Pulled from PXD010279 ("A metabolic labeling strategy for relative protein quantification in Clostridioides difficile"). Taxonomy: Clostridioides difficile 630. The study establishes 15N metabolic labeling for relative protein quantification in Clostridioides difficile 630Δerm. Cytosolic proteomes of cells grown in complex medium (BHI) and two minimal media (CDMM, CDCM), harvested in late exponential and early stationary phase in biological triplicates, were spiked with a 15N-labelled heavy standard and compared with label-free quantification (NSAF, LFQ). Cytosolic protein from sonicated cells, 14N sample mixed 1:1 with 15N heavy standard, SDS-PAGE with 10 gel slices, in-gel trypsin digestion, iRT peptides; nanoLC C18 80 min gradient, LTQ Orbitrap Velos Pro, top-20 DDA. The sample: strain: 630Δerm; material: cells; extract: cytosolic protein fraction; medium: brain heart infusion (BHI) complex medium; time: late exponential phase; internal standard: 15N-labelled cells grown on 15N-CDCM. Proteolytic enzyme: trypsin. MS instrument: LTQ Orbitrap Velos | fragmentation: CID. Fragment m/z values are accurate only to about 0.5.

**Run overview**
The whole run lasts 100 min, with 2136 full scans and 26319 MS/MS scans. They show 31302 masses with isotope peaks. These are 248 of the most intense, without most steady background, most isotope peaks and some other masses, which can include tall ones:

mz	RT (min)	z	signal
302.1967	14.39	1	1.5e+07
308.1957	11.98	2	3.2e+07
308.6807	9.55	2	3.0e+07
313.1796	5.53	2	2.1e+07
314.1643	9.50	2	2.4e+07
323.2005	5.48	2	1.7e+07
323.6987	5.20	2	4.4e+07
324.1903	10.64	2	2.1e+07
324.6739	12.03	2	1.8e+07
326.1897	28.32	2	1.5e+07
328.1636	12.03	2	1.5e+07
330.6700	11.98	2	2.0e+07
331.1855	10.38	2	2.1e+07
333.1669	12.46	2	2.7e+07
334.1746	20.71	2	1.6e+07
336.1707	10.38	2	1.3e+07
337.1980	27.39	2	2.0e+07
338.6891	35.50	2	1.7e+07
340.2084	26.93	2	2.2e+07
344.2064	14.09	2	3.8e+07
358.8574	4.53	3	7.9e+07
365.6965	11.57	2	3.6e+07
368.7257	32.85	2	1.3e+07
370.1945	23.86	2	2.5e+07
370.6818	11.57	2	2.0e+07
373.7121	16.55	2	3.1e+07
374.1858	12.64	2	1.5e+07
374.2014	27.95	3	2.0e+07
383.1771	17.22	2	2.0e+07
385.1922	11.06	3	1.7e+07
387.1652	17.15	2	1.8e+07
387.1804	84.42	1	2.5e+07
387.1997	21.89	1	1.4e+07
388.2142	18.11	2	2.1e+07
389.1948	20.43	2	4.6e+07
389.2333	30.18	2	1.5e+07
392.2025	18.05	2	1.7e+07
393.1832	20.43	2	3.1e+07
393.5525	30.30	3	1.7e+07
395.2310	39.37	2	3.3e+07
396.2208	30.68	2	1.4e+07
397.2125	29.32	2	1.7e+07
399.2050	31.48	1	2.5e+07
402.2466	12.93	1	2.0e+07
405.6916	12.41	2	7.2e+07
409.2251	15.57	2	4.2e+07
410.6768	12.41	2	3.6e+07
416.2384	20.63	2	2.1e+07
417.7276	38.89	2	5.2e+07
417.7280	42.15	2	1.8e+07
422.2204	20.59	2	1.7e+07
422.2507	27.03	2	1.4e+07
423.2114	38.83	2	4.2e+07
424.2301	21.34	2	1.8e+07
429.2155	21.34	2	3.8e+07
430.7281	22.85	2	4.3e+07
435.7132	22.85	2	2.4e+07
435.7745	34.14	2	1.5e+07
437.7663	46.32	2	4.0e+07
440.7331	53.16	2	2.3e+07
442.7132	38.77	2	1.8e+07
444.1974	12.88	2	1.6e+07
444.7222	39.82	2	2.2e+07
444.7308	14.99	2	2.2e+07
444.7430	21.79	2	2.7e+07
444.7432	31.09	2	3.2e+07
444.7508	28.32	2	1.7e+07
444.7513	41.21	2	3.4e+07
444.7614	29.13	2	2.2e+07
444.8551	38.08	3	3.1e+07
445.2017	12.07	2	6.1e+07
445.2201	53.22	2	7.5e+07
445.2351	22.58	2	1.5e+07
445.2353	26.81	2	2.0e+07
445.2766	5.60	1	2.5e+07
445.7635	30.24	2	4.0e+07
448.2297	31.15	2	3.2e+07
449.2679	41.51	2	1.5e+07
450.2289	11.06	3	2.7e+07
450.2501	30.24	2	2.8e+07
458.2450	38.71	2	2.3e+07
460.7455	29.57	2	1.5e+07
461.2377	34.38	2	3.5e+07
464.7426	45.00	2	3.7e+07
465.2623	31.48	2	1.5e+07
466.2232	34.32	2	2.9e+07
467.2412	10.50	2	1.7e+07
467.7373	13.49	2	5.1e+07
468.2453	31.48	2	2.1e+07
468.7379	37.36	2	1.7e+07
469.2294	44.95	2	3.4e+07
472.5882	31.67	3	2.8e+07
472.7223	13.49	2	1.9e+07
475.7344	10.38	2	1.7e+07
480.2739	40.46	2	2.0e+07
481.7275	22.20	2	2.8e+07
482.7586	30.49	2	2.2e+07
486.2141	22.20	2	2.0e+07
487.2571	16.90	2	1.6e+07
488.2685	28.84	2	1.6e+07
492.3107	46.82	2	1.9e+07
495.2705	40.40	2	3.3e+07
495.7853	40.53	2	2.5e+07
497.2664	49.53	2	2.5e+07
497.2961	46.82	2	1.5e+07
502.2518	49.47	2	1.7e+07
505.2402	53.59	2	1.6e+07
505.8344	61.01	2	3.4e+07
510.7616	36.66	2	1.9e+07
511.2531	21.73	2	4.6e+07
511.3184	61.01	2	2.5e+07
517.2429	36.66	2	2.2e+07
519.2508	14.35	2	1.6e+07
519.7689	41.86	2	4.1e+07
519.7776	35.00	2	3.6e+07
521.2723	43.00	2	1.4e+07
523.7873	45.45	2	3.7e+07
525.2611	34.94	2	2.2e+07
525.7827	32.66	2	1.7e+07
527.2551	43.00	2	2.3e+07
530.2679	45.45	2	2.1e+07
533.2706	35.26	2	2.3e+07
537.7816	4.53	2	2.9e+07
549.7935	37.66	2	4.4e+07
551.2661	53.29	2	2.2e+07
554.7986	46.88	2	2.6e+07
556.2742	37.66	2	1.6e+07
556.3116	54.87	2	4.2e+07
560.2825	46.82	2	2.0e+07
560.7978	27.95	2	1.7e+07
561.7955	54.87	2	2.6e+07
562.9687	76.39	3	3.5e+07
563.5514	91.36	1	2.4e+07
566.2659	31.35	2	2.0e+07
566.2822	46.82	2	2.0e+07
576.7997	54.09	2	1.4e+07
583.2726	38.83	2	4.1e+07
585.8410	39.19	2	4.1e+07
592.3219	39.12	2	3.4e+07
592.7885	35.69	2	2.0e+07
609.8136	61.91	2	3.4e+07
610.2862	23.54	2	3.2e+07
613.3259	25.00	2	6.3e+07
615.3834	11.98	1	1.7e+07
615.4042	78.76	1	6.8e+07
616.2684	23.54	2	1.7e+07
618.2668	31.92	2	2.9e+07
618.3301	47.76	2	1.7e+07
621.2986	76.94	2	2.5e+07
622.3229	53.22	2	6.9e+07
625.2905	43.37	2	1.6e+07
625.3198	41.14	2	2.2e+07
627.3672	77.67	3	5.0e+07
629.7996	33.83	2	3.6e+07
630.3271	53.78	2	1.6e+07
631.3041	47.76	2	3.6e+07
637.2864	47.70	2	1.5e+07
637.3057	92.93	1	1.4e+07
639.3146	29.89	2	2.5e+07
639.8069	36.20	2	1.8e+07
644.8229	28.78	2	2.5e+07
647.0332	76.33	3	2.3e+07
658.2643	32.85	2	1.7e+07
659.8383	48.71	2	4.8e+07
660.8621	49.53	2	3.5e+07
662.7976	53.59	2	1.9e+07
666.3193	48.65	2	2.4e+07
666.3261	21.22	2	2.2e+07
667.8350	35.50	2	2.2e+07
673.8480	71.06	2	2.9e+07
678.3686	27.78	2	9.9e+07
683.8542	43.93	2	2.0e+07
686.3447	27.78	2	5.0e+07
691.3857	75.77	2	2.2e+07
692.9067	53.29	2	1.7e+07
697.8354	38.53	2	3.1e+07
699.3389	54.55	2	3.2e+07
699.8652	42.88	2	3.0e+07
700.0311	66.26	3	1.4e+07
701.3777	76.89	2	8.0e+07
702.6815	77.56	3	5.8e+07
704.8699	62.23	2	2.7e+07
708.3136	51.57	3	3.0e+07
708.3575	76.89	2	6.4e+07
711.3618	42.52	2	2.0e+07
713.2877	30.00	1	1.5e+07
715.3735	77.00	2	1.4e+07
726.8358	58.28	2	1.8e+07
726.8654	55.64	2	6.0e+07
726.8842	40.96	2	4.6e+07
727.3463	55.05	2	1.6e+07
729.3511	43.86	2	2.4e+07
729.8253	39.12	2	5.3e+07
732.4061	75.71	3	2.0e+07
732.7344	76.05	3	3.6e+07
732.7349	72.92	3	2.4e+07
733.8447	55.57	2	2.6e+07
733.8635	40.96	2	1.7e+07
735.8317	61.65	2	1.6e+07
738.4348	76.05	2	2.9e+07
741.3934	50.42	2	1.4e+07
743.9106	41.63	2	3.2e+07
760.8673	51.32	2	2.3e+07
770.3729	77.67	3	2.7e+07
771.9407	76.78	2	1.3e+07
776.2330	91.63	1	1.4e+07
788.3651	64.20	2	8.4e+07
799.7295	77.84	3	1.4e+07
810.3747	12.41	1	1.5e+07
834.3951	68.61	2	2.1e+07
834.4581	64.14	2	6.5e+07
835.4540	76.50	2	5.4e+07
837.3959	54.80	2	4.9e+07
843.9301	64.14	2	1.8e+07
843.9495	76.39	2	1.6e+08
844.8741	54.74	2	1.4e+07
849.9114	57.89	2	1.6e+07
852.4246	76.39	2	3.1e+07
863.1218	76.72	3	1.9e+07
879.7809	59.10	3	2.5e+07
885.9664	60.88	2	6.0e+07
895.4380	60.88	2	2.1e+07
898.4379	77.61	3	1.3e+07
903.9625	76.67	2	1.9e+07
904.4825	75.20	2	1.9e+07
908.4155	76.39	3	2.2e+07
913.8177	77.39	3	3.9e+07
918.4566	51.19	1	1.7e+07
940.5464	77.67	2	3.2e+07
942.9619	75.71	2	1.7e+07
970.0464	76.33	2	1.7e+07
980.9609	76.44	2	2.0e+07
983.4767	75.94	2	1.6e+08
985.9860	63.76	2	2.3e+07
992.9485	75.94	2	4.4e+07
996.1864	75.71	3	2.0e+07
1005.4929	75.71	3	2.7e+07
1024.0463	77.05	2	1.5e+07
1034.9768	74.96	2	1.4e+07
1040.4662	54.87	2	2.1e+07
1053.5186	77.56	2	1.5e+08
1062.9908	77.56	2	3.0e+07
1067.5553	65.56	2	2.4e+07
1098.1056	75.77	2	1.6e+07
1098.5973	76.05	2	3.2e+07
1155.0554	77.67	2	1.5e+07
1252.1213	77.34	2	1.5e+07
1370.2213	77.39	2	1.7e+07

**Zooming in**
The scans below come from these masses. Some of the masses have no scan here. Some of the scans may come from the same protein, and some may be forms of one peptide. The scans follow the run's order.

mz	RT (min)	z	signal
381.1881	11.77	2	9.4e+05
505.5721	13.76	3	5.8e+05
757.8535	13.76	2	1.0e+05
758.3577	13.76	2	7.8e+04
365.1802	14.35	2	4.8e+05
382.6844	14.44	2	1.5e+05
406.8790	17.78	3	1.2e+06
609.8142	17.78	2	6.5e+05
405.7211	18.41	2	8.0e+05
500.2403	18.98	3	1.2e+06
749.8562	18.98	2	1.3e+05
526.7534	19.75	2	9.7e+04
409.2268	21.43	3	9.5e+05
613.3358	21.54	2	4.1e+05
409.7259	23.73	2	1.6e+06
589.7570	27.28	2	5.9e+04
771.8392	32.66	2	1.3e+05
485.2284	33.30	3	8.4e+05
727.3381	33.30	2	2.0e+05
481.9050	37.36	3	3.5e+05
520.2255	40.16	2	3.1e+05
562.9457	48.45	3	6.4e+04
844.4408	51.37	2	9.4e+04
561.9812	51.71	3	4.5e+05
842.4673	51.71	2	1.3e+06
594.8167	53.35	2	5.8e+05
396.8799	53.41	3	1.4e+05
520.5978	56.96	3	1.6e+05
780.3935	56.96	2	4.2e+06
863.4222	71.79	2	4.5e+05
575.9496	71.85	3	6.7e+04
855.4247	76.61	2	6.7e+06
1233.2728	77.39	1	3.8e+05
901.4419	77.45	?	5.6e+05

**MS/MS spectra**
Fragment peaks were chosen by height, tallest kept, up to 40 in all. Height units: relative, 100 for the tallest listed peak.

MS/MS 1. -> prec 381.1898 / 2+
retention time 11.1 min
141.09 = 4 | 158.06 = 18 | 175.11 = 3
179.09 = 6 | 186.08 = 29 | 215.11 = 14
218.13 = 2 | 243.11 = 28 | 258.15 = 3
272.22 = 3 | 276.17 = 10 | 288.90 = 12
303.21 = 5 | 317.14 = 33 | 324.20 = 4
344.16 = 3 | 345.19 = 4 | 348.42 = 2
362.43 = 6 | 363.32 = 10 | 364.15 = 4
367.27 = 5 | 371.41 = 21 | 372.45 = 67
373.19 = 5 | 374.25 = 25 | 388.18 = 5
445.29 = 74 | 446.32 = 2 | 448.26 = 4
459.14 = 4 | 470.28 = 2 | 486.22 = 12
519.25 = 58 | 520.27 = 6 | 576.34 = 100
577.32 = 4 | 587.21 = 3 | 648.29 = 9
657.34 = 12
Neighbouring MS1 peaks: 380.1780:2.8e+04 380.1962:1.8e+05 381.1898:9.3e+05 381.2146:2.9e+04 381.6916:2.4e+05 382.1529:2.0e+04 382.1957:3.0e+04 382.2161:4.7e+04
Fragment matches:
mz,ion
175.11,y1
303.21,y2
374.25,y3
445.29,y4
576.34,y5
288.90,y5 2+
324.20,y6 2+
186.08,b2
317.14,b3
388.18,b4
459.14,b5
587.21,b6
158.06,a2 or y1-NH3
372.45,parent-H2O 2+
446.32,y4 isotope
577.32,y5 isotope
Top hit: NAMAAQR (99%)

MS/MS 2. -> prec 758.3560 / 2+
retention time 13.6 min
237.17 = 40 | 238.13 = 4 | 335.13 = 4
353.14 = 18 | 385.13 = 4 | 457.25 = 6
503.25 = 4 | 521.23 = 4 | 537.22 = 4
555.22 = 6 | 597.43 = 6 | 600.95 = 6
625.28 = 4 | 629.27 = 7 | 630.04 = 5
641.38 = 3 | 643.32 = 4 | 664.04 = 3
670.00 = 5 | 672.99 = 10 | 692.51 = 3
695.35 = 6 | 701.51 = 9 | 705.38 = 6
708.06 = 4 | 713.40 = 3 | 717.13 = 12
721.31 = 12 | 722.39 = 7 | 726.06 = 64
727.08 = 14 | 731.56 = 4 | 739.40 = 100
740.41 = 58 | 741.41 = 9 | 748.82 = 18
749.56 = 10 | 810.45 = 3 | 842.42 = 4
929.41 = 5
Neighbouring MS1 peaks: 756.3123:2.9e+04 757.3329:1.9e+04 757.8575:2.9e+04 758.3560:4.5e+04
Fragment matches:
mz,ion
457.25,y4
705.38,y6
842.42,y7
929.41,y8
600.95,y11 2+
629.27,y12 2+
672.99,y13 2+
701.51,y14 2+
810.45,b9
748.82,parent-H2O 2+
Top hit: IGSGPSSSHTM[+15.9949]GPQR via the M+1 peak (90%)

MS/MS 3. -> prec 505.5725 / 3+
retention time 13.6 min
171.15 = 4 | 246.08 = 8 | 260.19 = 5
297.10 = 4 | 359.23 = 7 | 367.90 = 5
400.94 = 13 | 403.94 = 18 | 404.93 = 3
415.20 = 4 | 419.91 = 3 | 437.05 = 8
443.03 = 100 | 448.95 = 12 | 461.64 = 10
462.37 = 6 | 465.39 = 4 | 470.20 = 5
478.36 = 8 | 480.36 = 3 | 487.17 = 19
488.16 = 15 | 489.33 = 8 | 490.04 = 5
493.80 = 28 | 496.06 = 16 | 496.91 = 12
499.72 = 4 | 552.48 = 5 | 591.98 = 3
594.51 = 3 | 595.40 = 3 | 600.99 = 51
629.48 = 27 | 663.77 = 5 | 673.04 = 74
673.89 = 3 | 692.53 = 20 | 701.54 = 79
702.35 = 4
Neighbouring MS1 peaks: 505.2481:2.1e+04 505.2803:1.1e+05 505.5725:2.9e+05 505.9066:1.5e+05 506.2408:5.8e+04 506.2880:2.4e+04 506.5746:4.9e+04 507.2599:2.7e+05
Fragment matches:
mz,ion
465.39,y8 2+
552.48,y10 2+
600.99,y11 2+
400.94,y11 3+
629.48,y12 2+
673.04,y13 2+
448.95,y13 3+
701.54,y14 2+
171.15,b2
692.53,y14-H2O 2+
297.10,b4-H2O
Top hit: IGSGPSSSHTM[+15.9949]GPQR (99%)

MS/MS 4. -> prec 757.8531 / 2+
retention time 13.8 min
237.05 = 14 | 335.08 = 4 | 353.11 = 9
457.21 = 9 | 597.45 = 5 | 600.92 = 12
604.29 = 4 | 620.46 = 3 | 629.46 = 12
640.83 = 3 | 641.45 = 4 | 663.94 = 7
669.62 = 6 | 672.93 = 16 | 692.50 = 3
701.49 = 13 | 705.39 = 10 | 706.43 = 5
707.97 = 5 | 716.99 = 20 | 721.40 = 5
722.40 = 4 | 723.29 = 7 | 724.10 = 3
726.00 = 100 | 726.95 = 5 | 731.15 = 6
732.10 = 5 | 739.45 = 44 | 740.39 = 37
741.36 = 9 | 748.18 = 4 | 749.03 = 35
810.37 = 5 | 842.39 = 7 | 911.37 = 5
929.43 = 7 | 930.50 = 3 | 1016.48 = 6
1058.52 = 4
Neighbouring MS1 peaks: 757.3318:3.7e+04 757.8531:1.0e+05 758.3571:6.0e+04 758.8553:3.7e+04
The same neutral mass as scan 3, at another charge and at about the same time. Shared peaks include scan 3's y11 2+, y12 2+, y13 2+ and y14 2+.
Fragment matches:
mz,ion
457.21,y4
604.29,y5
705.39,y6
842.39,y7
929.43,y8
1016.48,y9
600.92,y11 2+
629.46,y12 2+
672.93,y13 2+
701.49,y14 2+
810.37,b9
1058.52,b11
749.03,parent-H2O 2+
706.43,y6 isotope
930.50,y8 isotope
Top hit: IGSGPSSSHTM[+15.9949]GPQR (99%)

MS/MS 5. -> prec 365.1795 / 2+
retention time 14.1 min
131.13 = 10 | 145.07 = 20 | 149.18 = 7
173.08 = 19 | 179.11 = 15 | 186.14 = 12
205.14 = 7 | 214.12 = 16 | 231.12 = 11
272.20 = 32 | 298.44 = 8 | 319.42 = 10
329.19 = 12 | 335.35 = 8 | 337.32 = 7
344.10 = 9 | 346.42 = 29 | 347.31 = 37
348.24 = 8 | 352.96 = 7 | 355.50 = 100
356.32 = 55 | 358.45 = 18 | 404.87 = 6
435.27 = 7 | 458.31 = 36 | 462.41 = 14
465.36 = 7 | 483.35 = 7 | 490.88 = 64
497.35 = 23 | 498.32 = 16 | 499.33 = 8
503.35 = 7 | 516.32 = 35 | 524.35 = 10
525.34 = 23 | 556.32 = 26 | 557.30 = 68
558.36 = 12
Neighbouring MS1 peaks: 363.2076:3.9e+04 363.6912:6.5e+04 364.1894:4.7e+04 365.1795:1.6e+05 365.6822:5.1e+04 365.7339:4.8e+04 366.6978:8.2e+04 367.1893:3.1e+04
Fragment matches: nothing assigned
Top hit: unidentified

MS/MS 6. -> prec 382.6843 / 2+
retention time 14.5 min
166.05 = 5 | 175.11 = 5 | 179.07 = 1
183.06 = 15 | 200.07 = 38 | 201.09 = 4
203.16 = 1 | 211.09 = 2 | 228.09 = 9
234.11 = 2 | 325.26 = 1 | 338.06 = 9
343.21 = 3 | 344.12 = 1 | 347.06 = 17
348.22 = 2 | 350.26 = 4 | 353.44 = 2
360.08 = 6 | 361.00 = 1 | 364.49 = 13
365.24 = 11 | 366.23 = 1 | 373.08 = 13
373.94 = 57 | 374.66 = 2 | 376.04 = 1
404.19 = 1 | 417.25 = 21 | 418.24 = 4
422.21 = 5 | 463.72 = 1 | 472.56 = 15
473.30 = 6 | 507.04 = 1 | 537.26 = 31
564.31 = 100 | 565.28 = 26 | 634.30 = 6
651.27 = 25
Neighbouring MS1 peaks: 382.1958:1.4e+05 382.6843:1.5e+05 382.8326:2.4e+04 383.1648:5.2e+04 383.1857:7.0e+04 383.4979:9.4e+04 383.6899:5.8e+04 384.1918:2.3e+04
Fragment matches:
mz,ion
234.11,y2
365.24,y3
422.21,y4
537.26,y5
651.27,y6
228.09,b2
343.21,b3
634.30,y6-NH3
211.09,b2-NH3
200.07,a2
373.94,parent-H2O 2+
366.23,y3 isotope
Top hit: INDGMSK (99%)

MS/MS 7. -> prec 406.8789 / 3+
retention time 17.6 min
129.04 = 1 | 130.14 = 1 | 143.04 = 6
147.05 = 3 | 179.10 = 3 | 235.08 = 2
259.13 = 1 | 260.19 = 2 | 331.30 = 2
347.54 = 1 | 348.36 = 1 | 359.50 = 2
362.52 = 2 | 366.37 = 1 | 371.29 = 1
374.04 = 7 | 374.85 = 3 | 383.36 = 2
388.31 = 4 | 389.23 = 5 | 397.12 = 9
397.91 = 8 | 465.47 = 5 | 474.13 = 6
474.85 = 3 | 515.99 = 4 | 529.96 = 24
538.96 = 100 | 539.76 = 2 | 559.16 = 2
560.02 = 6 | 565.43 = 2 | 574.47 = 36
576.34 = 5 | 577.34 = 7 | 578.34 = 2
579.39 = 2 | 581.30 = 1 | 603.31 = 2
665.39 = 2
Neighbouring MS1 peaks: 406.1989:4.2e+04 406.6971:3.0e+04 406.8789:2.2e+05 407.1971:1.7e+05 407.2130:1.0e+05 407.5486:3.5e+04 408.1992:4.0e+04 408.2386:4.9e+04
Fragment matches:
mz,ion
147.05,y1
603.31,y5
474.13,y8 2+
538.96,y9 2+
574.47,y10 2+
143.04,b2
529.96,y9-H2O 2+
Top hit: AAEESKDEIVK (99%)

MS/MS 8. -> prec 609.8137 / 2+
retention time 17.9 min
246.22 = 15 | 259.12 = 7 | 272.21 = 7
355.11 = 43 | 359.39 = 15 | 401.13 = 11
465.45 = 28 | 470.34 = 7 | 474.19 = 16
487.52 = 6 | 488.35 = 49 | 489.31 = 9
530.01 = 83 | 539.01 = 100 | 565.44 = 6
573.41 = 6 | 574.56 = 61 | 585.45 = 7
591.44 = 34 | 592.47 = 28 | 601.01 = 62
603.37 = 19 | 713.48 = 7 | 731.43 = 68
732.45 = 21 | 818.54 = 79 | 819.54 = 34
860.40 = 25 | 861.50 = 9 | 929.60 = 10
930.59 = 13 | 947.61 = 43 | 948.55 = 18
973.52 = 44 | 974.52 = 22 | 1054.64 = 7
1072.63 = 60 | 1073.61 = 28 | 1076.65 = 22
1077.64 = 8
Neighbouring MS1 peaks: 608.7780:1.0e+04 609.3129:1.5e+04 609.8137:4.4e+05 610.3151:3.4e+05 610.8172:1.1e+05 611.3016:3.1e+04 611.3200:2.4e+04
The same neutral mass as scan 7, at another charge and at about the same time. The peaks in common include scan 7's y5, y8 2+, y9 2+ and y10 2+.
Fragment matches:
mz,ion
246.22,y2
359.39,y3
488.35,y4
603.37,y5
818.54,y7
947.61,y8
474.19,y8 2+
1076.65,y9
539.01,y9 2+
574.56,y10 2+
272.21,b3
401.13,b4
860.40,b8
973.52,b9
487.52,b9 2+
1072.63,b10
585.45,y5-H2O
929.60,y8-H2O
930.59,y8-NH3
465.45,y8-H2O 2+
565.44,y10-H2O 2+
1054.64,b10-H2O
731.43,y6 or b7
601.01,parent-H2O 2+
489.31,y4 isotope
819.54,y7 isotope
861.50,b8 isotope
948.55,y8 isotope
974.52,b9 isotope
1073.61,b10 isotope
1077.64,y9 isotope
Top hit: AAEESKDEIVK (99%)

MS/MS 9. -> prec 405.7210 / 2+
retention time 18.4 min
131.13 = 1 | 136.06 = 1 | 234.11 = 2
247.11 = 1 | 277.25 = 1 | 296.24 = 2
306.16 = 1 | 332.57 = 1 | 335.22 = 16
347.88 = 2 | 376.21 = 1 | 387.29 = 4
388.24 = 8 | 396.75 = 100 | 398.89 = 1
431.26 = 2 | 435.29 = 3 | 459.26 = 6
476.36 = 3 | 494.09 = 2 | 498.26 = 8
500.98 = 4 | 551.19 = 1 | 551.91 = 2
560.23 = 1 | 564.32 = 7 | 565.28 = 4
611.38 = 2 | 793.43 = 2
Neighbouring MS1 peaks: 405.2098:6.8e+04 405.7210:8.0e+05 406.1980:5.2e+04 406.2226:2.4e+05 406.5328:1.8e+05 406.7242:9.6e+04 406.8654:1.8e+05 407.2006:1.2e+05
Fragment matches:
mz,ion
335.22,y3
498.26,y4
611.38,y5
476.36,b4
459.26,b4-NH3
396.75,parent-H2O 2+
136.06,imm(Y)
Top hit: QALYTSK (99%)

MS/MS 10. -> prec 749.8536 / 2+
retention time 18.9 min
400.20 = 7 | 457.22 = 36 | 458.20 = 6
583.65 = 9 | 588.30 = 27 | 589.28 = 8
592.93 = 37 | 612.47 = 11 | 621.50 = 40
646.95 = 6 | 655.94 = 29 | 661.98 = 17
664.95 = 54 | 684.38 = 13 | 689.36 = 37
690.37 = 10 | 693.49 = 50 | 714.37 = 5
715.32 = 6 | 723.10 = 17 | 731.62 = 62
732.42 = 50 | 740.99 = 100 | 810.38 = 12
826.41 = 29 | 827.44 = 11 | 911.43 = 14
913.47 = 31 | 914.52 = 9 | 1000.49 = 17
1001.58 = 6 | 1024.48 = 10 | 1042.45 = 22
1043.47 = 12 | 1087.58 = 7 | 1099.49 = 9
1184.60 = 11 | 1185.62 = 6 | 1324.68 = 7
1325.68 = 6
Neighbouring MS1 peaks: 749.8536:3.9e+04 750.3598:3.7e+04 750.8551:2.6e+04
Compared with scan 4, this peptide measures about 16.00 Da lighter. Recurring here: scan 4's b9 and y4. Moved by the same mass: that scan's b11 to 1042.45, y5 to 588.30, y6 to 689.36, y7 to 826.41, y8 to 913.47.
Fragment matches:
mz,ion
400.20,y3
457.22,y4
588.30,y5
689.36,y6
826.41,y7
913.47,y8
1000.49,y9
1087.58,y10
1184.60,y11
592.93,y11 2+
621.50,y12 2+
664.95,y13 2+
693.49,y14 2+
810.38,b9
911.43,b10
1042.45,b11
1099.49,b12
1324.68,b14
612.47,y12-H2O 2+
655.94,y13-H2O 2+
684.38,y14-H2O 2+
1024.48,b11-H2O
740.99,parent-H2O 2+
458.20,y4 isotope
589.28,y5 isotope
690.37,y6 isotope
827.44,y7 isotope
914.52,y8 isotope
1001.58,y9 isotope
1043.47,b11 isotope
1185.62,y11 isotope
1325.68,b14 isotope
Top hit: IGSGPSSSHTMGPQR (99%)

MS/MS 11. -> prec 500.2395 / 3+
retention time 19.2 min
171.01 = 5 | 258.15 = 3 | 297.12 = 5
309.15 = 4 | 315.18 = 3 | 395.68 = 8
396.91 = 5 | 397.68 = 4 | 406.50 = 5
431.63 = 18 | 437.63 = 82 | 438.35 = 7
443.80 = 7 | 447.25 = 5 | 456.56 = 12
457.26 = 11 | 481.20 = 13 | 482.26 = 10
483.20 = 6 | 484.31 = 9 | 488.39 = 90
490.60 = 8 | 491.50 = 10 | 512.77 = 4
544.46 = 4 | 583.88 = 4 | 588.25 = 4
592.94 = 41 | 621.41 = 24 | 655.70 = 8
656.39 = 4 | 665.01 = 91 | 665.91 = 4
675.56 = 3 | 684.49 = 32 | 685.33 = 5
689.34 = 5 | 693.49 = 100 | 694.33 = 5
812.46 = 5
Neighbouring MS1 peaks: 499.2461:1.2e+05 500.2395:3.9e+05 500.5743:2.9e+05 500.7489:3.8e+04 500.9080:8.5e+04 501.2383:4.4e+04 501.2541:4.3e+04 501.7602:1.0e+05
The same neutral mass as scan 10, at another charge and at about the same time. Shared peaks include scan 10's y5, y6, y11 2+, y12 2+, y13 2+ and y14 2+.
Fragment matches:
mz,ion
588.25,y5
689.34,y6
544.46,y10 2+
592.94,y11 2+
621.41,y12 2+
665.01,y13 2+
693.49,y14 2+
171.01,b2
258.15,b3
315.18,b4
456.56,b10 2+
684.49,y14-H2O 2+
297.12,b4-H2O
481.20,b6-H2O
457.26,y4 or y8 2+
Top hit: IGSGPSSSHTMGPQR (99%)

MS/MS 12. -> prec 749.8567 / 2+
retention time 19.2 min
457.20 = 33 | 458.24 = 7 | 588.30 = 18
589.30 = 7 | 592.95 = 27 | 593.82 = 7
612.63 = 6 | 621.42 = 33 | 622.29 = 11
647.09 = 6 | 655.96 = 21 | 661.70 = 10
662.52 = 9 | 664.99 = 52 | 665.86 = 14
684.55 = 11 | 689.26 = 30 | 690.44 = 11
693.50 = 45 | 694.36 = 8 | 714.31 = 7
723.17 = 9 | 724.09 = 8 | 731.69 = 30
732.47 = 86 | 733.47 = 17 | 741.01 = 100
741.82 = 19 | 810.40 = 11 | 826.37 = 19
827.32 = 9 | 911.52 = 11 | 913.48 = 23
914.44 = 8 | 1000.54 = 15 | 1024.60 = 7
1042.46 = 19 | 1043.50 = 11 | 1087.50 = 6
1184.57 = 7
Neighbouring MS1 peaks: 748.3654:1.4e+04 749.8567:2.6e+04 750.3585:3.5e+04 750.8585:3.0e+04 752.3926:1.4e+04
Same neutral mass as scan 11, at another charge and at about the same time. The peaks in common include scan 11's y5, y6, y11 2+, y12 2+, y13 2+ and y14 2+.
Fragment matches:
mz,ion
457.20,y4
588.30,y5
689.26,y6
826.37,y7
913.48,y8
1000.54,y9
1087.50,y10
1184.57,y11
592.95,y11 2+
621.42,y12 2+
664.99,y13 2+
693.50,y14 2+
810.40,b9
911.52,b10
1042.46,b11
655.96,y13-H2O 2+
1024.60,b11-H2O
741.01,parent-H2O 2+
458.24,y4 isotope
589.30,y5 isotope
690.44,y6 isotope
827.32,y7 isotope
914.44,y8 isotope
1043.50,b11 isotope
Top hit: IGSGPSSSHTMGPQR (99%)

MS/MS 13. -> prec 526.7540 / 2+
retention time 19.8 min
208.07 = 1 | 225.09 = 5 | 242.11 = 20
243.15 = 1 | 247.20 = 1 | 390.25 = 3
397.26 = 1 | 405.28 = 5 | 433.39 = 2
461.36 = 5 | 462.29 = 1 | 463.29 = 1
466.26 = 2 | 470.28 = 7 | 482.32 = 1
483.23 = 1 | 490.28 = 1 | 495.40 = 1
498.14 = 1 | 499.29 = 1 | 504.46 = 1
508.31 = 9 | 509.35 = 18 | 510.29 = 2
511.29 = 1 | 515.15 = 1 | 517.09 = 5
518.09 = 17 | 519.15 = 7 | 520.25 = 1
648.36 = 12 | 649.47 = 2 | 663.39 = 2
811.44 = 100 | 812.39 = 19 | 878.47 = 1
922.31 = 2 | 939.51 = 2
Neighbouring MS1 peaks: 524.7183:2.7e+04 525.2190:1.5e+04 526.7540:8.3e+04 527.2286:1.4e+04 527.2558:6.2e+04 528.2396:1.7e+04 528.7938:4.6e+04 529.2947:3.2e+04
Fragment matches:
mz,ion
390.25,y3
648.36,y5
811.44,y6
939.51,y7
470.28,y7 2+
242.11,b2
405.28,b3
663.39,b5
878.47,b7
461.36,y7-H2O 2+
225.09,b2-NH3
518.09,parent-H2O 2+
649.47,y5 isotope
812.39,y6 isotope
Top hit: IQYEESQR (99%)

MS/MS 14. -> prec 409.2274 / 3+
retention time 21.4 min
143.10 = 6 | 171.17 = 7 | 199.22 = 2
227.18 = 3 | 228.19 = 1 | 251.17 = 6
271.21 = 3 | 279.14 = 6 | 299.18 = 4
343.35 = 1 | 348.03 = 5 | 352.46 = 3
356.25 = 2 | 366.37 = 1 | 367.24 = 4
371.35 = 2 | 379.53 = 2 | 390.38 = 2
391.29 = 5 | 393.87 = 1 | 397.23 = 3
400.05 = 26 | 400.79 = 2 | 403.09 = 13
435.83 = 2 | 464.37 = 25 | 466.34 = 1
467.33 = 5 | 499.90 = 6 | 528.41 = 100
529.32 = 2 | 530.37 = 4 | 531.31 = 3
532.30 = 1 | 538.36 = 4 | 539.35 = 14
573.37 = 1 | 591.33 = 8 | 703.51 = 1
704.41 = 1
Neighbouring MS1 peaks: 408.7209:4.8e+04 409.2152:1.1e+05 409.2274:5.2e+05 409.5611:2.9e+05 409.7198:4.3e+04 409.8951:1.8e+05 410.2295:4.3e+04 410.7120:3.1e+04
Fragment matches:
mz,ion
400.05,y7 2+
464.37,y9 2+
499.90,y10 2+
528.41,y11 2+
171.17,b2
299.18,b4
143.10,a2
403.09,parent-H2O 3+
Top hit: GLGAGANPEVGKR (99%)

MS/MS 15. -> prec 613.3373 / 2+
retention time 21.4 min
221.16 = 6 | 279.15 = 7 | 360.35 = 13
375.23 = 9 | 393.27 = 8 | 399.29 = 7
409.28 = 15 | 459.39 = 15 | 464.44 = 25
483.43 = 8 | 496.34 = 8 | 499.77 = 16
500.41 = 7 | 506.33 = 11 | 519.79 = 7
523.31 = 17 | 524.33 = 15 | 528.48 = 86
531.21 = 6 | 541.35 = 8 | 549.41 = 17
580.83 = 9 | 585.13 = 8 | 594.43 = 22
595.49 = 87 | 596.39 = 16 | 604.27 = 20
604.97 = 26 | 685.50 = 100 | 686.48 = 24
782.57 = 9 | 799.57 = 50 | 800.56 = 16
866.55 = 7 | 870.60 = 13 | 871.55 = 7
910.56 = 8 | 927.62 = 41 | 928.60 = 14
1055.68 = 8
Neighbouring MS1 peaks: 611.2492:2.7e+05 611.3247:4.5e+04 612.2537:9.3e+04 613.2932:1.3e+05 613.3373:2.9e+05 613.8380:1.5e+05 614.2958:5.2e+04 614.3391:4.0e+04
The same neutral mass as scan 14, in a different charge state and at about the same time. Recurring here: scan 14's y9 2+, y10 2+ and y11 2+.
Fragment matches:
mz,ion
360.35,y3
459.39,y4
685.50,y6
799.57,y7
870.60,y8
927.62,y9
464.44,y9 2+
499.77,y10 2+
1055.68,y11
528.48,y11 2+
585.13,y12 2+
541.35,b7
866.55,b10
782.57,y7-NH3
910.56,y9-NH3
409.28,b6-H2O
523.31,b7-H2O
399.29,a6
604.27,parent-H2O 2+
686.48,y6 isotope
800.56,y7 isotope
871.55,y8 isotope
928.60,y9 isotope
Top hit: GLGAGANPEVGKR (99%)

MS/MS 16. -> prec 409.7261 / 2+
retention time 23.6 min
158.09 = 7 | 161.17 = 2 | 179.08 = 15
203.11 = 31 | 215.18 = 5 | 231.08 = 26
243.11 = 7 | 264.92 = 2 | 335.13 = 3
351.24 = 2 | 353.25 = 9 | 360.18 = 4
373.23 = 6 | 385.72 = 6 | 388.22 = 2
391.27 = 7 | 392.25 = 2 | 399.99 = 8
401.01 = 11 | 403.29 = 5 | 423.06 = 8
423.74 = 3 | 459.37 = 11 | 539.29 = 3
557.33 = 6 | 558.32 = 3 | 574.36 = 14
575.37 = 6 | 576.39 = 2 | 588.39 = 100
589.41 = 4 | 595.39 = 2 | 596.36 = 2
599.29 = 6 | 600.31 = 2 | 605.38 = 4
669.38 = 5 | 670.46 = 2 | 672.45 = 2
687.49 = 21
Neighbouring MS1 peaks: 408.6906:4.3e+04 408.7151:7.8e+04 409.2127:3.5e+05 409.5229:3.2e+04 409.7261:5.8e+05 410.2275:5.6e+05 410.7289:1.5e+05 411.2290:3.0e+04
Fragment matches:
mz,ion
459.37,y4
588.39,y5
687.49,y6
231.08,b2
360.18,b3
672.45,b6
669.38,y6-H2O
203.11,a2
403.29,a4
401.01,parent-H2O 2+
589.41,y5 isotope
Top hit: MVEAQLK (99%)

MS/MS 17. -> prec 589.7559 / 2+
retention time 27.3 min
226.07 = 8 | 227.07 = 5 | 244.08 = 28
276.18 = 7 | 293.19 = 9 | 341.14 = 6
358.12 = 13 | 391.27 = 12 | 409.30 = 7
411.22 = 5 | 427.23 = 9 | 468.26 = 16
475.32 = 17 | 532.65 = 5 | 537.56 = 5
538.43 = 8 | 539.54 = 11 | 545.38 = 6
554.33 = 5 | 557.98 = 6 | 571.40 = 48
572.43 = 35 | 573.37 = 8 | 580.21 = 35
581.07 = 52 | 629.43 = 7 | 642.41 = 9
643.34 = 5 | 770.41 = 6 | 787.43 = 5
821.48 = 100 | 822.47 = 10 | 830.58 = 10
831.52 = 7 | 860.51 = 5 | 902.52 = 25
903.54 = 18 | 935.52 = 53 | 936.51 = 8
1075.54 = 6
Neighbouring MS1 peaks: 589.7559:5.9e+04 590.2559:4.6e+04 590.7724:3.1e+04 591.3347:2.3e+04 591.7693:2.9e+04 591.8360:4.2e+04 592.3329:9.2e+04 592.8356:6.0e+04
Fragment matches:
mz,ion
409.30,y3
538.43,y4
821.48,y7
411.22,y7 2+
935.52,y8
468.26,y8 2+
244.08,b2
358.12,b3
770.41,b7
391.27,y3-H2O
226.07,b2-H2O
341.14,b3-NH3
427.23,a4
581.07,parent-H2O 2+
822.47,y7 isotope
936.51,y8 isotope
Top hit: NENPDAESFR (99%)

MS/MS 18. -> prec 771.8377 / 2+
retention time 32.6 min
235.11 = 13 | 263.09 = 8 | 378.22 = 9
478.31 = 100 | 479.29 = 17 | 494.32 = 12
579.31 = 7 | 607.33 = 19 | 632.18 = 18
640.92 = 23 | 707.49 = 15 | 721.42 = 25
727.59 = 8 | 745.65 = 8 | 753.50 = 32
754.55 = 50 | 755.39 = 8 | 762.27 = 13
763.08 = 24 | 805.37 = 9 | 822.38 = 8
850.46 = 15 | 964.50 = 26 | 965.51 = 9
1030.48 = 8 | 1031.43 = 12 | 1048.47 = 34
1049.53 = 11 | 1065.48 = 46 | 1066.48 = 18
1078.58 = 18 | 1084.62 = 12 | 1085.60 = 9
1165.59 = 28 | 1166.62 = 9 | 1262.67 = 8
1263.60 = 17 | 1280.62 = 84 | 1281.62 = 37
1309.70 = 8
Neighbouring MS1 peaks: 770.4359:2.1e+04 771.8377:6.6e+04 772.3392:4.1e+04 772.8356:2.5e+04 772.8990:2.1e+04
Fragment matches:
mz,ion
478.31,y4
607.33,y5
721.42,y6
850.46,y7
964.50,y8
1078.58,y9
1165.59,y10
1280.62,y11
640.92,y11 2+
263.09,b2
378.22,b3
579.31,b5
822.38,b7
1065.48,b9
1309.70,b11
1262.67,y11-H2O
1263.60,y11-NH3
805.37,b7-NH3
1048.47,b9-NH3
235.11,a2
763.08,parent-H2O 2+
479.29,y4 isotope
965.51,y8 isotope
1049.53,b9-NH3 isotope
1066.48,b9 isotope
1166.62,y10 isotope
1281.62,y11 isotope
Top hit: YVDSNNENEPFSK (99%)

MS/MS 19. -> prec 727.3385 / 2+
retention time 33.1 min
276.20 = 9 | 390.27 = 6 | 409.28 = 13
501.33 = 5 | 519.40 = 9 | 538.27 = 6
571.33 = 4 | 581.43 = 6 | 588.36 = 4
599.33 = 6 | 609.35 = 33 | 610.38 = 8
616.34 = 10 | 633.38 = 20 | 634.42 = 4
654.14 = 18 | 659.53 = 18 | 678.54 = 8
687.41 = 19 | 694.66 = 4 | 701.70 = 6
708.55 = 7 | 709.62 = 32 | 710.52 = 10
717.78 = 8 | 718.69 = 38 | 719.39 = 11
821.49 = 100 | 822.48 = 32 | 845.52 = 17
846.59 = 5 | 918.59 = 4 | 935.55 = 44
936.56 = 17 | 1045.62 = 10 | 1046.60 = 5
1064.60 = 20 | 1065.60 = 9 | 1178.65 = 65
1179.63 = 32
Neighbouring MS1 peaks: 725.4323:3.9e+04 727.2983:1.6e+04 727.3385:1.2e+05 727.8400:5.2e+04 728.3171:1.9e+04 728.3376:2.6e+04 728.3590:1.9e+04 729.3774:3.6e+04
Relative to scan 17, the neutral mass is about 275.17 Da heavier. The peaks in common include scan 17's y3, y4, y7 and y8. Shifted by that mass: that scan's b2 to 519.40 (b4 here), b3 to 633.38 (b5 here), b7 to 1045.62 (b9 here).
Fragment matches:
mz,ion
409.28,y3
538.27,y4
609.35,y5
821.49,y7
935.55,y8
1064.60,y9
1178.65,y10
654.14,y11 2+
276.20,b2
390.27,b3
519.40,b4
633.38,b5
845.52,b7
1045.62,b9
918.59,y8-NH3
501.33,b4-H2O
616.34,b5-NH3
718.69,parent-H2O 2+
610.38,y5 isotope
634.42,b5 isotope
822.48,y7 isotope
846.59,b7 isotope
936.56,y8 isotope
1065.60,y9 isotope
1179.63,y10 isotope
Top hit: FKNENPDAESFR (99%)

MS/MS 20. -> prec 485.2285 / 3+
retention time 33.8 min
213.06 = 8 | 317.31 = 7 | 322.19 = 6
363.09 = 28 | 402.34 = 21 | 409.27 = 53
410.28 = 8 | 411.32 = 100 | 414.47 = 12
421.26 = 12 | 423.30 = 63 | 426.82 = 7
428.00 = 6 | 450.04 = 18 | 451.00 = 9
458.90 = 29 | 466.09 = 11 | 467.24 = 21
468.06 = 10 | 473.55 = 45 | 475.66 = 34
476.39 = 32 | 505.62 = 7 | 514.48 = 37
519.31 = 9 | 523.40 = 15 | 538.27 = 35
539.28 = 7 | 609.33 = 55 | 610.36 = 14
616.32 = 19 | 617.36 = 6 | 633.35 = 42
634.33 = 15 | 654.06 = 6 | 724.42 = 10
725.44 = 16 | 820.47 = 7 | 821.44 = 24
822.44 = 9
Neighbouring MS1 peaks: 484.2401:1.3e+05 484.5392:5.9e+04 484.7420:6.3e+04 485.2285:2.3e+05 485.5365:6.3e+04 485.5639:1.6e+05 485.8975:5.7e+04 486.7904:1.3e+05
The same neutral mass as scan 19, at another charge. Shared peaks include scan 19's b4, b5, y3, y4, y5, y7 and y11 2+.
Fragment matches:
mz,ion
322.19,y2
409.27,y3
538.27,y4
609.33,y5
724.42,y6
363.09,y6 2+
821.44,y7
411.32,y7 2+
654.06,y11 2+
519.31,b4
633.35,b5
317.31,b5 2+
423.30,b7 2+
458.90,b8 2+
523.40,b9 2+
402.34,y7-H2O 2+
616.32,b5-NH3
414.47,b7-H2O 2+
514.48,b9-H2O 2+
410.28,y3 isotope
539.28,y4 isotope
610.36,y5 isotope
617.36,b5-NH3 isotope
634.33,b5 isotope
822.44,y7 isotope
Top hit: FKNENPDAESFR (99%)

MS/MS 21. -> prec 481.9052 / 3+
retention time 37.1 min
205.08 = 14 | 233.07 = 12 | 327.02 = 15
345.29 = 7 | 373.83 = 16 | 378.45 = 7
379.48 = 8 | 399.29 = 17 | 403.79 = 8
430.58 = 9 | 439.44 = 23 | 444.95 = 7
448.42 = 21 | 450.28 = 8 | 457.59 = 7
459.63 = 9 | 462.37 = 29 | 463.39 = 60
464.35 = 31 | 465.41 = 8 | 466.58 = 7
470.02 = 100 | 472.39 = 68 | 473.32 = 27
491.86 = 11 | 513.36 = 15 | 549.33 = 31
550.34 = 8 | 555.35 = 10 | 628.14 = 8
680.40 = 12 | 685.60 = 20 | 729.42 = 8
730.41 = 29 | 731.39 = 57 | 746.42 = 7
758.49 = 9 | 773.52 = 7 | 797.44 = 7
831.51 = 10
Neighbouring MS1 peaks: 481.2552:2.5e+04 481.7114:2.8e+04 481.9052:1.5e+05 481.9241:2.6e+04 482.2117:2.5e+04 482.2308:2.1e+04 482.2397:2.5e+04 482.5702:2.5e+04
Fragment matches:
mz,ion
462.37,y4
549.33,y5
463.39,y14 3+
379.48,b4
680.40,b7
448.42,b10 2+
491.86,b11 2+
345.29,y7-H2O 2+
746.42,y8-H2O
373.83,y8-H2O 2+
403.79,b9-H2O 2+
439.44,y9 2+ or b10-H2O 2+
550.34,y5 isotope
Top hit: GLAHMGIGSASGETR (90%)

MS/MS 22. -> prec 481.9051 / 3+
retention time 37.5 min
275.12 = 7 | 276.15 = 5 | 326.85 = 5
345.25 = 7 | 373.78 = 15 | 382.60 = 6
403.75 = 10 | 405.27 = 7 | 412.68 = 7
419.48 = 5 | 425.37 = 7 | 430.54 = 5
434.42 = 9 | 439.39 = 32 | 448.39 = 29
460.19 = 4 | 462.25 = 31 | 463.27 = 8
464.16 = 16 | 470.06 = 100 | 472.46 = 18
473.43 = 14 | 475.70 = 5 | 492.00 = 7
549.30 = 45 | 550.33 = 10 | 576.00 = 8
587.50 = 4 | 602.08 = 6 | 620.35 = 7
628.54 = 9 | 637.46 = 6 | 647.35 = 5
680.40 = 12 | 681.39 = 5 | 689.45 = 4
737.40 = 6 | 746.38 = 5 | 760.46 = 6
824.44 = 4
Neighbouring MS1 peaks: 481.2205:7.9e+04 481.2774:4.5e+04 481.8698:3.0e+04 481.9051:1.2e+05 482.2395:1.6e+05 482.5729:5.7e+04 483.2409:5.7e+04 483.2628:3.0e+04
The same precursor as scan 21 and at about the same time. Recurring here: that scan's b7, b10 2+, b11 2+, y4 and y5.
Fragment matches:
mz,ion
405.27,y3
462.25,y4
549.30,y5
620.35,y6
439.39,y9 2+
637.46,y13 2+
680.40,b7
737.40,b8
824.44,b9
412.68,b9 2+
448.39,b10 2+
492.00,b11 2+
746.38,y8-H2O
373.78,y8-H2O 2+
628.54,y13-H2O 2+
403.75,b9-H2O 2+
576.00,b13-H2O 2+
463.27,y4 isotope
550.33,y5 isotope
681.39,b7 isotope
Top hit: GLAHMGIGSASGETR (99%)

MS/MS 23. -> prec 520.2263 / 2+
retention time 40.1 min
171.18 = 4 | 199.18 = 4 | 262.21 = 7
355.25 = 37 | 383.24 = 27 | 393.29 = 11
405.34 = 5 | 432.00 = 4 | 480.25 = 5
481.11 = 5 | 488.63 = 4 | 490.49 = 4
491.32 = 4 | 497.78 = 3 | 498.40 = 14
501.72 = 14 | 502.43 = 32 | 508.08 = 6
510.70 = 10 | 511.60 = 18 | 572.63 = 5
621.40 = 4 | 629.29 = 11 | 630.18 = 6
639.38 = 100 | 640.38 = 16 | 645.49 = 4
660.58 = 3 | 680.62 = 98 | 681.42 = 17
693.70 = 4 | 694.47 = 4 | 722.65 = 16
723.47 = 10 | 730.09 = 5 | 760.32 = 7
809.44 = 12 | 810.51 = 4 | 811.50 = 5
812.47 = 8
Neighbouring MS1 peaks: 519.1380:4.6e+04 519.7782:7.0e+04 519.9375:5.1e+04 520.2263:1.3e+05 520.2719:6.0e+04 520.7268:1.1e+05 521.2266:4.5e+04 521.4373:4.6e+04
Fragment matches:
mz,ion
262.21,y2
393.29,y3
639.38,y5
809.44,y7
405.34,y7 2+
621.40,y5-H2O
383.24,b4-H2O
498.40,b5-H2O
629.29,b6-H2O
760.32,b7-H2O
511.60,parent-H2O 2+
630.18,b6-H2O isotope
640.38,y5 isotope
810.51,y7 isotope
Top hit: ETGIDMMDK (75%) / anything else (25%)

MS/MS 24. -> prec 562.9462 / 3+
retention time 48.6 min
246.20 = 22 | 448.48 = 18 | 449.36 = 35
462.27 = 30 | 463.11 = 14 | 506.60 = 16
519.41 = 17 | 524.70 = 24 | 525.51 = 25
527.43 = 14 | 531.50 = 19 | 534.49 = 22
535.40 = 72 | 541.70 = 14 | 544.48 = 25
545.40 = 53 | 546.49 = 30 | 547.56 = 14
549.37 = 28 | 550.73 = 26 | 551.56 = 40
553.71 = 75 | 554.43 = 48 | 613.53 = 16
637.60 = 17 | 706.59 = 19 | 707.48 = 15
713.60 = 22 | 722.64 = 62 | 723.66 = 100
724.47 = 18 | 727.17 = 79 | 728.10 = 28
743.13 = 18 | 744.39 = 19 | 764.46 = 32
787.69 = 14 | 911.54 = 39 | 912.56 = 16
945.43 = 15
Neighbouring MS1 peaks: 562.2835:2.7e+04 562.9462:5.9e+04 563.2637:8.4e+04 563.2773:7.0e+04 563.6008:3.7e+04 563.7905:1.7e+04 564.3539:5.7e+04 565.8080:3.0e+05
Compared with scan 21, the neutral mass is about 243.12 Da heavier. Recurring here: scan 21's y4 and y5. Shifted by that mass, divided by the ion's charge: that scan's b11 2+ to 613.53 (b13 2+ here).
Fragment matches:
mz,ion
462.27,y4
549.37,y5
764.46,y8
637.60,y13 2+
722.64,y15 2+
534.49,b11 2+
613.53,b13 2+
706.59,b15 2+
713.60,y15-H2O 2+
525.51,b11-H2O 2+
Top hit: DKGLAHMGIGSASGETR (99%)

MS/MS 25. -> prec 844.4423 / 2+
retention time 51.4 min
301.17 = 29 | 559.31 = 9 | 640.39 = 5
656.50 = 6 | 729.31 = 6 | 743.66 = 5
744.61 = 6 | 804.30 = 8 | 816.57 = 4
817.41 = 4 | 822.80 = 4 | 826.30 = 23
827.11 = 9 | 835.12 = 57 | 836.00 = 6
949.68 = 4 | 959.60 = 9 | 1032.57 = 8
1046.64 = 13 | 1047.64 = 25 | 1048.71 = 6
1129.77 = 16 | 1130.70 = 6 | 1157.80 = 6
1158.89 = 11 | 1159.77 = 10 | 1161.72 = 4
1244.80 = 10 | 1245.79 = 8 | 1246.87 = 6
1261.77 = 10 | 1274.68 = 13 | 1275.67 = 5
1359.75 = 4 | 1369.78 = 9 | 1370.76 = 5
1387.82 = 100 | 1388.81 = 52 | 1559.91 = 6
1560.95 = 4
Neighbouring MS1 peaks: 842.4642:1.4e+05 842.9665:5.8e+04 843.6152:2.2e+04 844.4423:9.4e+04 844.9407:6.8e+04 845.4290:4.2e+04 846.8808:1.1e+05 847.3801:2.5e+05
Fragment matches:
mz,ion
301.17,y3
656.50,y6
959.60,y9
1129.77,y11
1244.80,y12
1559.91,y15
559.31,b5
729.31,b7
816.57,b8
1032.57,b10
1161.72,b11
1274.68,b12
1387.82,b13
1369.78,b13-H2O
835.12,parent-H2O 2+
1130.70,y11 isotope
1245.79,y12 isotope
1275.67,b12 isotope
1388.81,b13 isotope
1560.95,y15 isotope
Top hit: KSIDDGLSTDEIIPGK (99%)

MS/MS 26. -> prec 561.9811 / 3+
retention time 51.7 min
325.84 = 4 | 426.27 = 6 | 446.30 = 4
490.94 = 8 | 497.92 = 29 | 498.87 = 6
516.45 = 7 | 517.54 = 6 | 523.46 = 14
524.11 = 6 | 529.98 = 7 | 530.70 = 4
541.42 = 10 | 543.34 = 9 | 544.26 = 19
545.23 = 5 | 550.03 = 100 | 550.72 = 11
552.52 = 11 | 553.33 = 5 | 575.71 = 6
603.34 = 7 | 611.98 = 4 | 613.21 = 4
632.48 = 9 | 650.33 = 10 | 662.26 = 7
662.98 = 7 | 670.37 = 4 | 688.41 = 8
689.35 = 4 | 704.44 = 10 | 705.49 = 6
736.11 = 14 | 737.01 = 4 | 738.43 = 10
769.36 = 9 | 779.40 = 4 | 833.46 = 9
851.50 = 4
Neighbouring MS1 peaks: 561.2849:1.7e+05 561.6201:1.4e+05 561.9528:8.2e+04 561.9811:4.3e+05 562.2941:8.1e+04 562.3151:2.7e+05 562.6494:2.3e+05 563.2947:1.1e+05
Fragment matches:
mz,ion
516.45,y5
603.34,y6
704.44,y7
833.46,y8
738.43,b7
851.50,b8
426.27,b8 2+
490.94,b9 2+
541.42,b10 2+
632.48,b12-H2O 2+
769.36,b15 2+ or y15-H2O 2+
Top hit: QAIQSPLLETSIQGAK (90%)

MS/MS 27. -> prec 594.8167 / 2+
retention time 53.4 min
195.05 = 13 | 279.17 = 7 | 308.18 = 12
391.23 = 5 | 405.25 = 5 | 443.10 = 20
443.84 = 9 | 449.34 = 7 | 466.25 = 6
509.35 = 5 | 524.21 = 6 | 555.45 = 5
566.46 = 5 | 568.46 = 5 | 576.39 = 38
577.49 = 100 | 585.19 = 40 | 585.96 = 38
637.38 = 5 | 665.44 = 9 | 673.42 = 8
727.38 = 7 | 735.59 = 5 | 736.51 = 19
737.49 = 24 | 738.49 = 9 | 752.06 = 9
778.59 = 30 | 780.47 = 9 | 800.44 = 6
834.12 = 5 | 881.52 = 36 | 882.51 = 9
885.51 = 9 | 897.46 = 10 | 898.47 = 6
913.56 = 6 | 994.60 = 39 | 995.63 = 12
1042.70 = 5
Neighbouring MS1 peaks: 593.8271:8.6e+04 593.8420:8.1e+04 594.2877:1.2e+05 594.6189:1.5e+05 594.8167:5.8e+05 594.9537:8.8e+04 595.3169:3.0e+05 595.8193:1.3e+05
Fragment matches:
mz,ion
665.44,y5
780.47,y6
881.52,y7
994.60,y8
566.46,y9 2+
195.05,b2
308.18,b3
524.21,b5
800.44,b7
913.56,b8
1042.70,b9
391.23,b4-H2O
885.51,a8
882.51,y7 isotope
995.63,y8 isotope
Top hit: GHLTDYIIEK (99%)

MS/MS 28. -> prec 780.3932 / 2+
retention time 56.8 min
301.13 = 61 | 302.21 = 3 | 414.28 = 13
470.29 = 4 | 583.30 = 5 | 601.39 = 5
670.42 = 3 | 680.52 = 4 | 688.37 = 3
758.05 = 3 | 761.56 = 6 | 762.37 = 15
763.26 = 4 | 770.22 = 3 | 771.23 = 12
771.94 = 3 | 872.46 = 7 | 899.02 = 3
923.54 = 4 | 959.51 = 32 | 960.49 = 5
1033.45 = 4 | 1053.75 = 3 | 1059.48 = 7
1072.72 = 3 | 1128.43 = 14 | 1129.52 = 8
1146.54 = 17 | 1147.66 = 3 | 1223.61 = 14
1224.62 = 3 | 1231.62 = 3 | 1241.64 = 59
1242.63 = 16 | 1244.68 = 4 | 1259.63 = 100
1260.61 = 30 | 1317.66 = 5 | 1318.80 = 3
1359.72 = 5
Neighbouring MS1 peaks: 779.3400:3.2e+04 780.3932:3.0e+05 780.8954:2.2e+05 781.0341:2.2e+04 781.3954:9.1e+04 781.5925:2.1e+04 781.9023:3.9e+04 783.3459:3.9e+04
Relative to scan 25, the neutral mass is about 128.10 Da lighter. Shared peaks include that scan's y3, y9 and y12. Shifted by that mass: that scan's b7 to 601.39 (b6 here), b8 to 688.37 (b7 here), b11 to 1033.45 (b10 here), b12 to 1146.54 (b11 here), b13 to 1259.63 (b12 here).
Fragment matches:
mz,ion
301.13,y3
414.28,y4
872.46,y8
959.51,y9
1072.72,y10
1244.68,y12
1359.72,y13
680.52,y13 2+
601.39,b6
688.37,b7
1033.45,b10
1146.54,b11
1259.63,b12
470.29,b5-H2O
583.30,b6-H2O
670.42,b7-H2O
1128.43,b11-H2O
1241.64,b12-H2O
1231.62,a12
960.49,y9 isotope
1147.66,b11 isotope
1242.63,b12-H2O isotope
1260.61,b12 isotope
Top hit: SIDDGLSTDEIIPGK (99%)

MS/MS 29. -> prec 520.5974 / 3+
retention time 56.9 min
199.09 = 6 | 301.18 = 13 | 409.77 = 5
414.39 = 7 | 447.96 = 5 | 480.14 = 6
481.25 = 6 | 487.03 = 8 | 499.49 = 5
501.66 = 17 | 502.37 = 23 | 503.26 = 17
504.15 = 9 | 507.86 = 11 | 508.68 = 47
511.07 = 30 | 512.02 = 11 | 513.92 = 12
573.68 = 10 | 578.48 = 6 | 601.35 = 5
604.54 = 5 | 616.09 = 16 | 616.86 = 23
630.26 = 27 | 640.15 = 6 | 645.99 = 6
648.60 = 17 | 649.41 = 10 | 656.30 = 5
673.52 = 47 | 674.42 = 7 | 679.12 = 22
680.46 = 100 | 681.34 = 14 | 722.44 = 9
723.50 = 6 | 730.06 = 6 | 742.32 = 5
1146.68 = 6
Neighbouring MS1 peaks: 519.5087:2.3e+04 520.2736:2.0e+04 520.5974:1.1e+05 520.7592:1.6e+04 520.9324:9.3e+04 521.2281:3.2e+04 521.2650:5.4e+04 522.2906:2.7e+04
The same neutral mass as scan 28, at another charge and at about the same time. The peaks in common include scan 28's b6, b11, y3, y4 and y13 2+.
Fragment matches:
mz,ion
301.18,y3
414.39,y4
656.30,y6
480.14,y9 2+
680.46,y13 2+
601.35,b6
1146.68,b11
573.68,b11 2+
630.26,b12 2+
679.12,b13 2+
508.68,b10-H2O 2+
Top hit: SIDDGLSTDEIIPGK (90%)

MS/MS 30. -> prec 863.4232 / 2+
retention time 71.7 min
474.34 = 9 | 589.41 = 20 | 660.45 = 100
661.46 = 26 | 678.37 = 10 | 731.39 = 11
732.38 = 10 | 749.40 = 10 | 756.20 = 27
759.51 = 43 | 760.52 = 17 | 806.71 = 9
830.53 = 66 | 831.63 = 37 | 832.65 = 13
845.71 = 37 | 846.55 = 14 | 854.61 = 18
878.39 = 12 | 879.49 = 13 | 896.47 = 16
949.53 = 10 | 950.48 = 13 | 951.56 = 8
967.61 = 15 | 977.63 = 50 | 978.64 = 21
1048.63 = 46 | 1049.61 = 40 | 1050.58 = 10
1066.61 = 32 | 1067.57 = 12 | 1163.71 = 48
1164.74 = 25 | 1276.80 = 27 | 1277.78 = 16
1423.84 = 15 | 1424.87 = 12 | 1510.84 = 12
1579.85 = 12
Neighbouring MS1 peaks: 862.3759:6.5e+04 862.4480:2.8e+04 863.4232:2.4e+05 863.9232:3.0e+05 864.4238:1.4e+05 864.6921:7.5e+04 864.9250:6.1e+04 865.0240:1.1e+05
Fragment matches:
mz,ion
474.34,y4
589.41,y5
660.45,y6
759.51,y7
830.53,y8
977.63,y9
1048.63,y10
1163.71,y11
1276.80,y12
1423.84,y13
1510.84,y14
756.20,y14 2+
806.71,y15 2+
678.37,b6
749.40,b7
896.47,b8
967.61,b9
1066.61,b10
1579.85,b15
731.39,b7-H2O
878.39,b8-H2O
879.49,b8-NH3
949.53,b9-H2O
950.48,b9-NH3
854.61,parent-H2O 2+
661.46,y6 isotope
760.52,y7 isotope
831.63,y8 isotope
951.56,b9-NH3 isotope
978.64,y9 isotope
1067.57,b10 isotope
1164.74,y11 isotope
1277.78,y12 isotope
1424.87,y13 isotope
Top hit: NTSM[+15.9949]LDAFAVADDVLK (99%)

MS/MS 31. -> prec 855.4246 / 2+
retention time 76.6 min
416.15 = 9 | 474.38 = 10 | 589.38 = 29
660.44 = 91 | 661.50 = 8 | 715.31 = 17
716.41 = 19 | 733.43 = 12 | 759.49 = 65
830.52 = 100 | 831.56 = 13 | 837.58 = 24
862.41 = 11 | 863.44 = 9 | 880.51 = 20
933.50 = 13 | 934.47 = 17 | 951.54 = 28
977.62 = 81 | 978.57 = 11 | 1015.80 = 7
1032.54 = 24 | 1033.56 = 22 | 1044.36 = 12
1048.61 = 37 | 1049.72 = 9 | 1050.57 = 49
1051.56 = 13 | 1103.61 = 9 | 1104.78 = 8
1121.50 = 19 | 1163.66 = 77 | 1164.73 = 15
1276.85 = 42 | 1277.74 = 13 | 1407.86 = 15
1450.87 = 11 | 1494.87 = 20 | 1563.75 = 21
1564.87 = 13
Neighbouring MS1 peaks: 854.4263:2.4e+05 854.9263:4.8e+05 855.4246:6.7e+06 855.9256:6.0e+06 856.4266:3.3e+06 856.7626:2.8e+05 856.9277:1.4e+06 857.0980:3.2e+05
Compared with scan 30, the neutral mass is about 16.00 Da lighter. Recurring here: that scan's y5, y6, y7, y8, y9, y10, y11 and y12. Shifted by that mass: that scan's b7 to 733.43, b8 to 880.51, b9 to 951.54, b10 to 1050.57, b15 to 1563.75.
Fragment matches:
mz,ion
474.38,y4
589.38,y5
660.44,y6
759.49,y7
830.52,y8
977.62,y9
1048.61,y10
1163.66,y11
1276.85,y12
1407.86,y13
1494.87,y14
733.43,b7
880.51,b8
951.54,b9
1050.57,b10
1121.50,b11
1450.87,b14
1563.75,b15
715.31,b7-H2O
716.41,b7-NH3
862.41,b8-H2O
933.50,b9-H2O
934.47,b9-NH3
1032.54,b10-H2O
1103.61,b11-H2O
416.15,b4-H2O or y8 2+
661.50,y6 isotope
831.56,y8 isotope
978.57,y9 isotope
1049.72,y10 isotope
1051.56,b10 isotope
1104.78,b11-H2O isotope
1164.73,y11 isotope
1277.74,y12 isotope
1564.87,b15 isotope
Top hit: NTSMLDAFAVADDVLK (99%)

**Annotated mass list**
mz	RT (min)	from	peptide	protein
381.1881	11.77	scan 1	NAMAAQR	sdaB
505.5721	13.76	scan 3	IGSGPSSSHTM[+15.9949]GPQR	sdaB
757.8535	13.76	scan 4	IGSGPSSSHTM[+15.9949]GPQR	sdaB
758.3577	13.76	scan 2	IGSGPSSSHTM[+15.9949]GPQR via the M+1 peak	sdaB
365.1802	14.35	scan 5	unknown	-
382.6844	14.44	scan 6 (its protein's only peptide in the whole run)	INDGMSK	Sodium:dicarboxylate symporter family protein (Q183C8) (rests on one peptide)
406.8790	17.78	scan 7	AAEESKDEIVK	ftsZ
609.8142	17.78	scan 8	AAEESKDEIVK	ftsZ
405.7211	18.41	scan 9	QALYTSK	ftsZ
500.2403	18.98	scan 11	IGSGPSSSHTMGPQR	sdaB
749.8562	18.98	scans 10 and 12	IGSGPSSSHTMGPQR	sdaB
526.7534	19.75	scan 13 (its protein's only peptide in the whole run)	IQYEESQR	Lipoprotein (Q181Z0) (rests on one peptide)
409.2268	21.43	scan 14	GLGAGANPEVGKR	ftsZ
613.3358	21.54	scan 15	GLGAGANPEVGKR	ftsZ
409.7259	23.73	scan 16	MVEAQLK	ftsZ
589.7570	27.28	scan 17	NENPDAESFR	sdaB
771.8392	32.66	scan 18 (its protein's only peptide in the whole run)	YVDSNNENEPFSK	leuS (rests on one peptide)
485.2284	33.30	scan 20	FKNENPDAESFR	sdaB
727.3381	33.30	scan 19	FKNENPDAESFR	sdaB
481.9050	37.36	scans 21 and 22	GLAHMGIGSASGETR	ftsZ
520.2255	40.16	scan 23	ETGIDMMDK (uncertain)	sdaB, if the peptide is right
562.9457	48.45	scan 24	DKGLAHMGIGSASGETR	ftsZ
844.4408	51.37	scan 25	KSIDDGLSTDEIIPGK	sdaB
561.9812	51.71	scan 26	QAIQSPLLETSIQGAK	ftsZ
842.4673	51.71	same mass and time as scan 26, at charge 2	QAIQSPLLETSIQGAK	ftsZ
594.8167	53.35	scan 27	GHLTDYIIEK	sdaB
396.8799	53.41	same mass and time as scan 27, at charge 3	GHLTDYIIEK	sdaB
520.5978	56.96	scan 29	SIDDGLSTDEIIPGK	sdaB
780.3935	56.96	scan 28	SIDDGLSTDEIIPGK	sdaB
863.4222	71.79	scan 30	NTSM[+15.9949]LDAFAVADDVLK	ftsZ
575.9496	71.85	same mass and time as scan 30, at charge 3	NTSM[+15.9949]LDAFAVADDVLK	ftsZ
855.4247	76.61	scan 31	NTSMLDAFAVADDVLK	ftsZ
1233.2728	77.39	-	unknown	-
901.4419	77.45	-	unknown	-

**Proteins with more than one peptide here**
- Scans 1, 2, 3, 4, 10, 11, 12, 17, 19, 20, 25, 27, 28 and 29: 7 peptides of L-serine dehydratase (sdaB, Q17ZW7). These scans cover residues 10-24, 29-40, 53-62, 169-184 and 339-345 of its 397 residues. Scan 23 may belong here too.
- Scans 7, 8, 9, 14, 15, 16, 21, 22, 24, 26, 30 and 31: 8 peptides of Cell division protein FtsZ (ftsZ, Q182X9). These scans cover residues 31-37, 49-55, 69-92, 177-192, 221-237 and 244-259 of its 386 residues.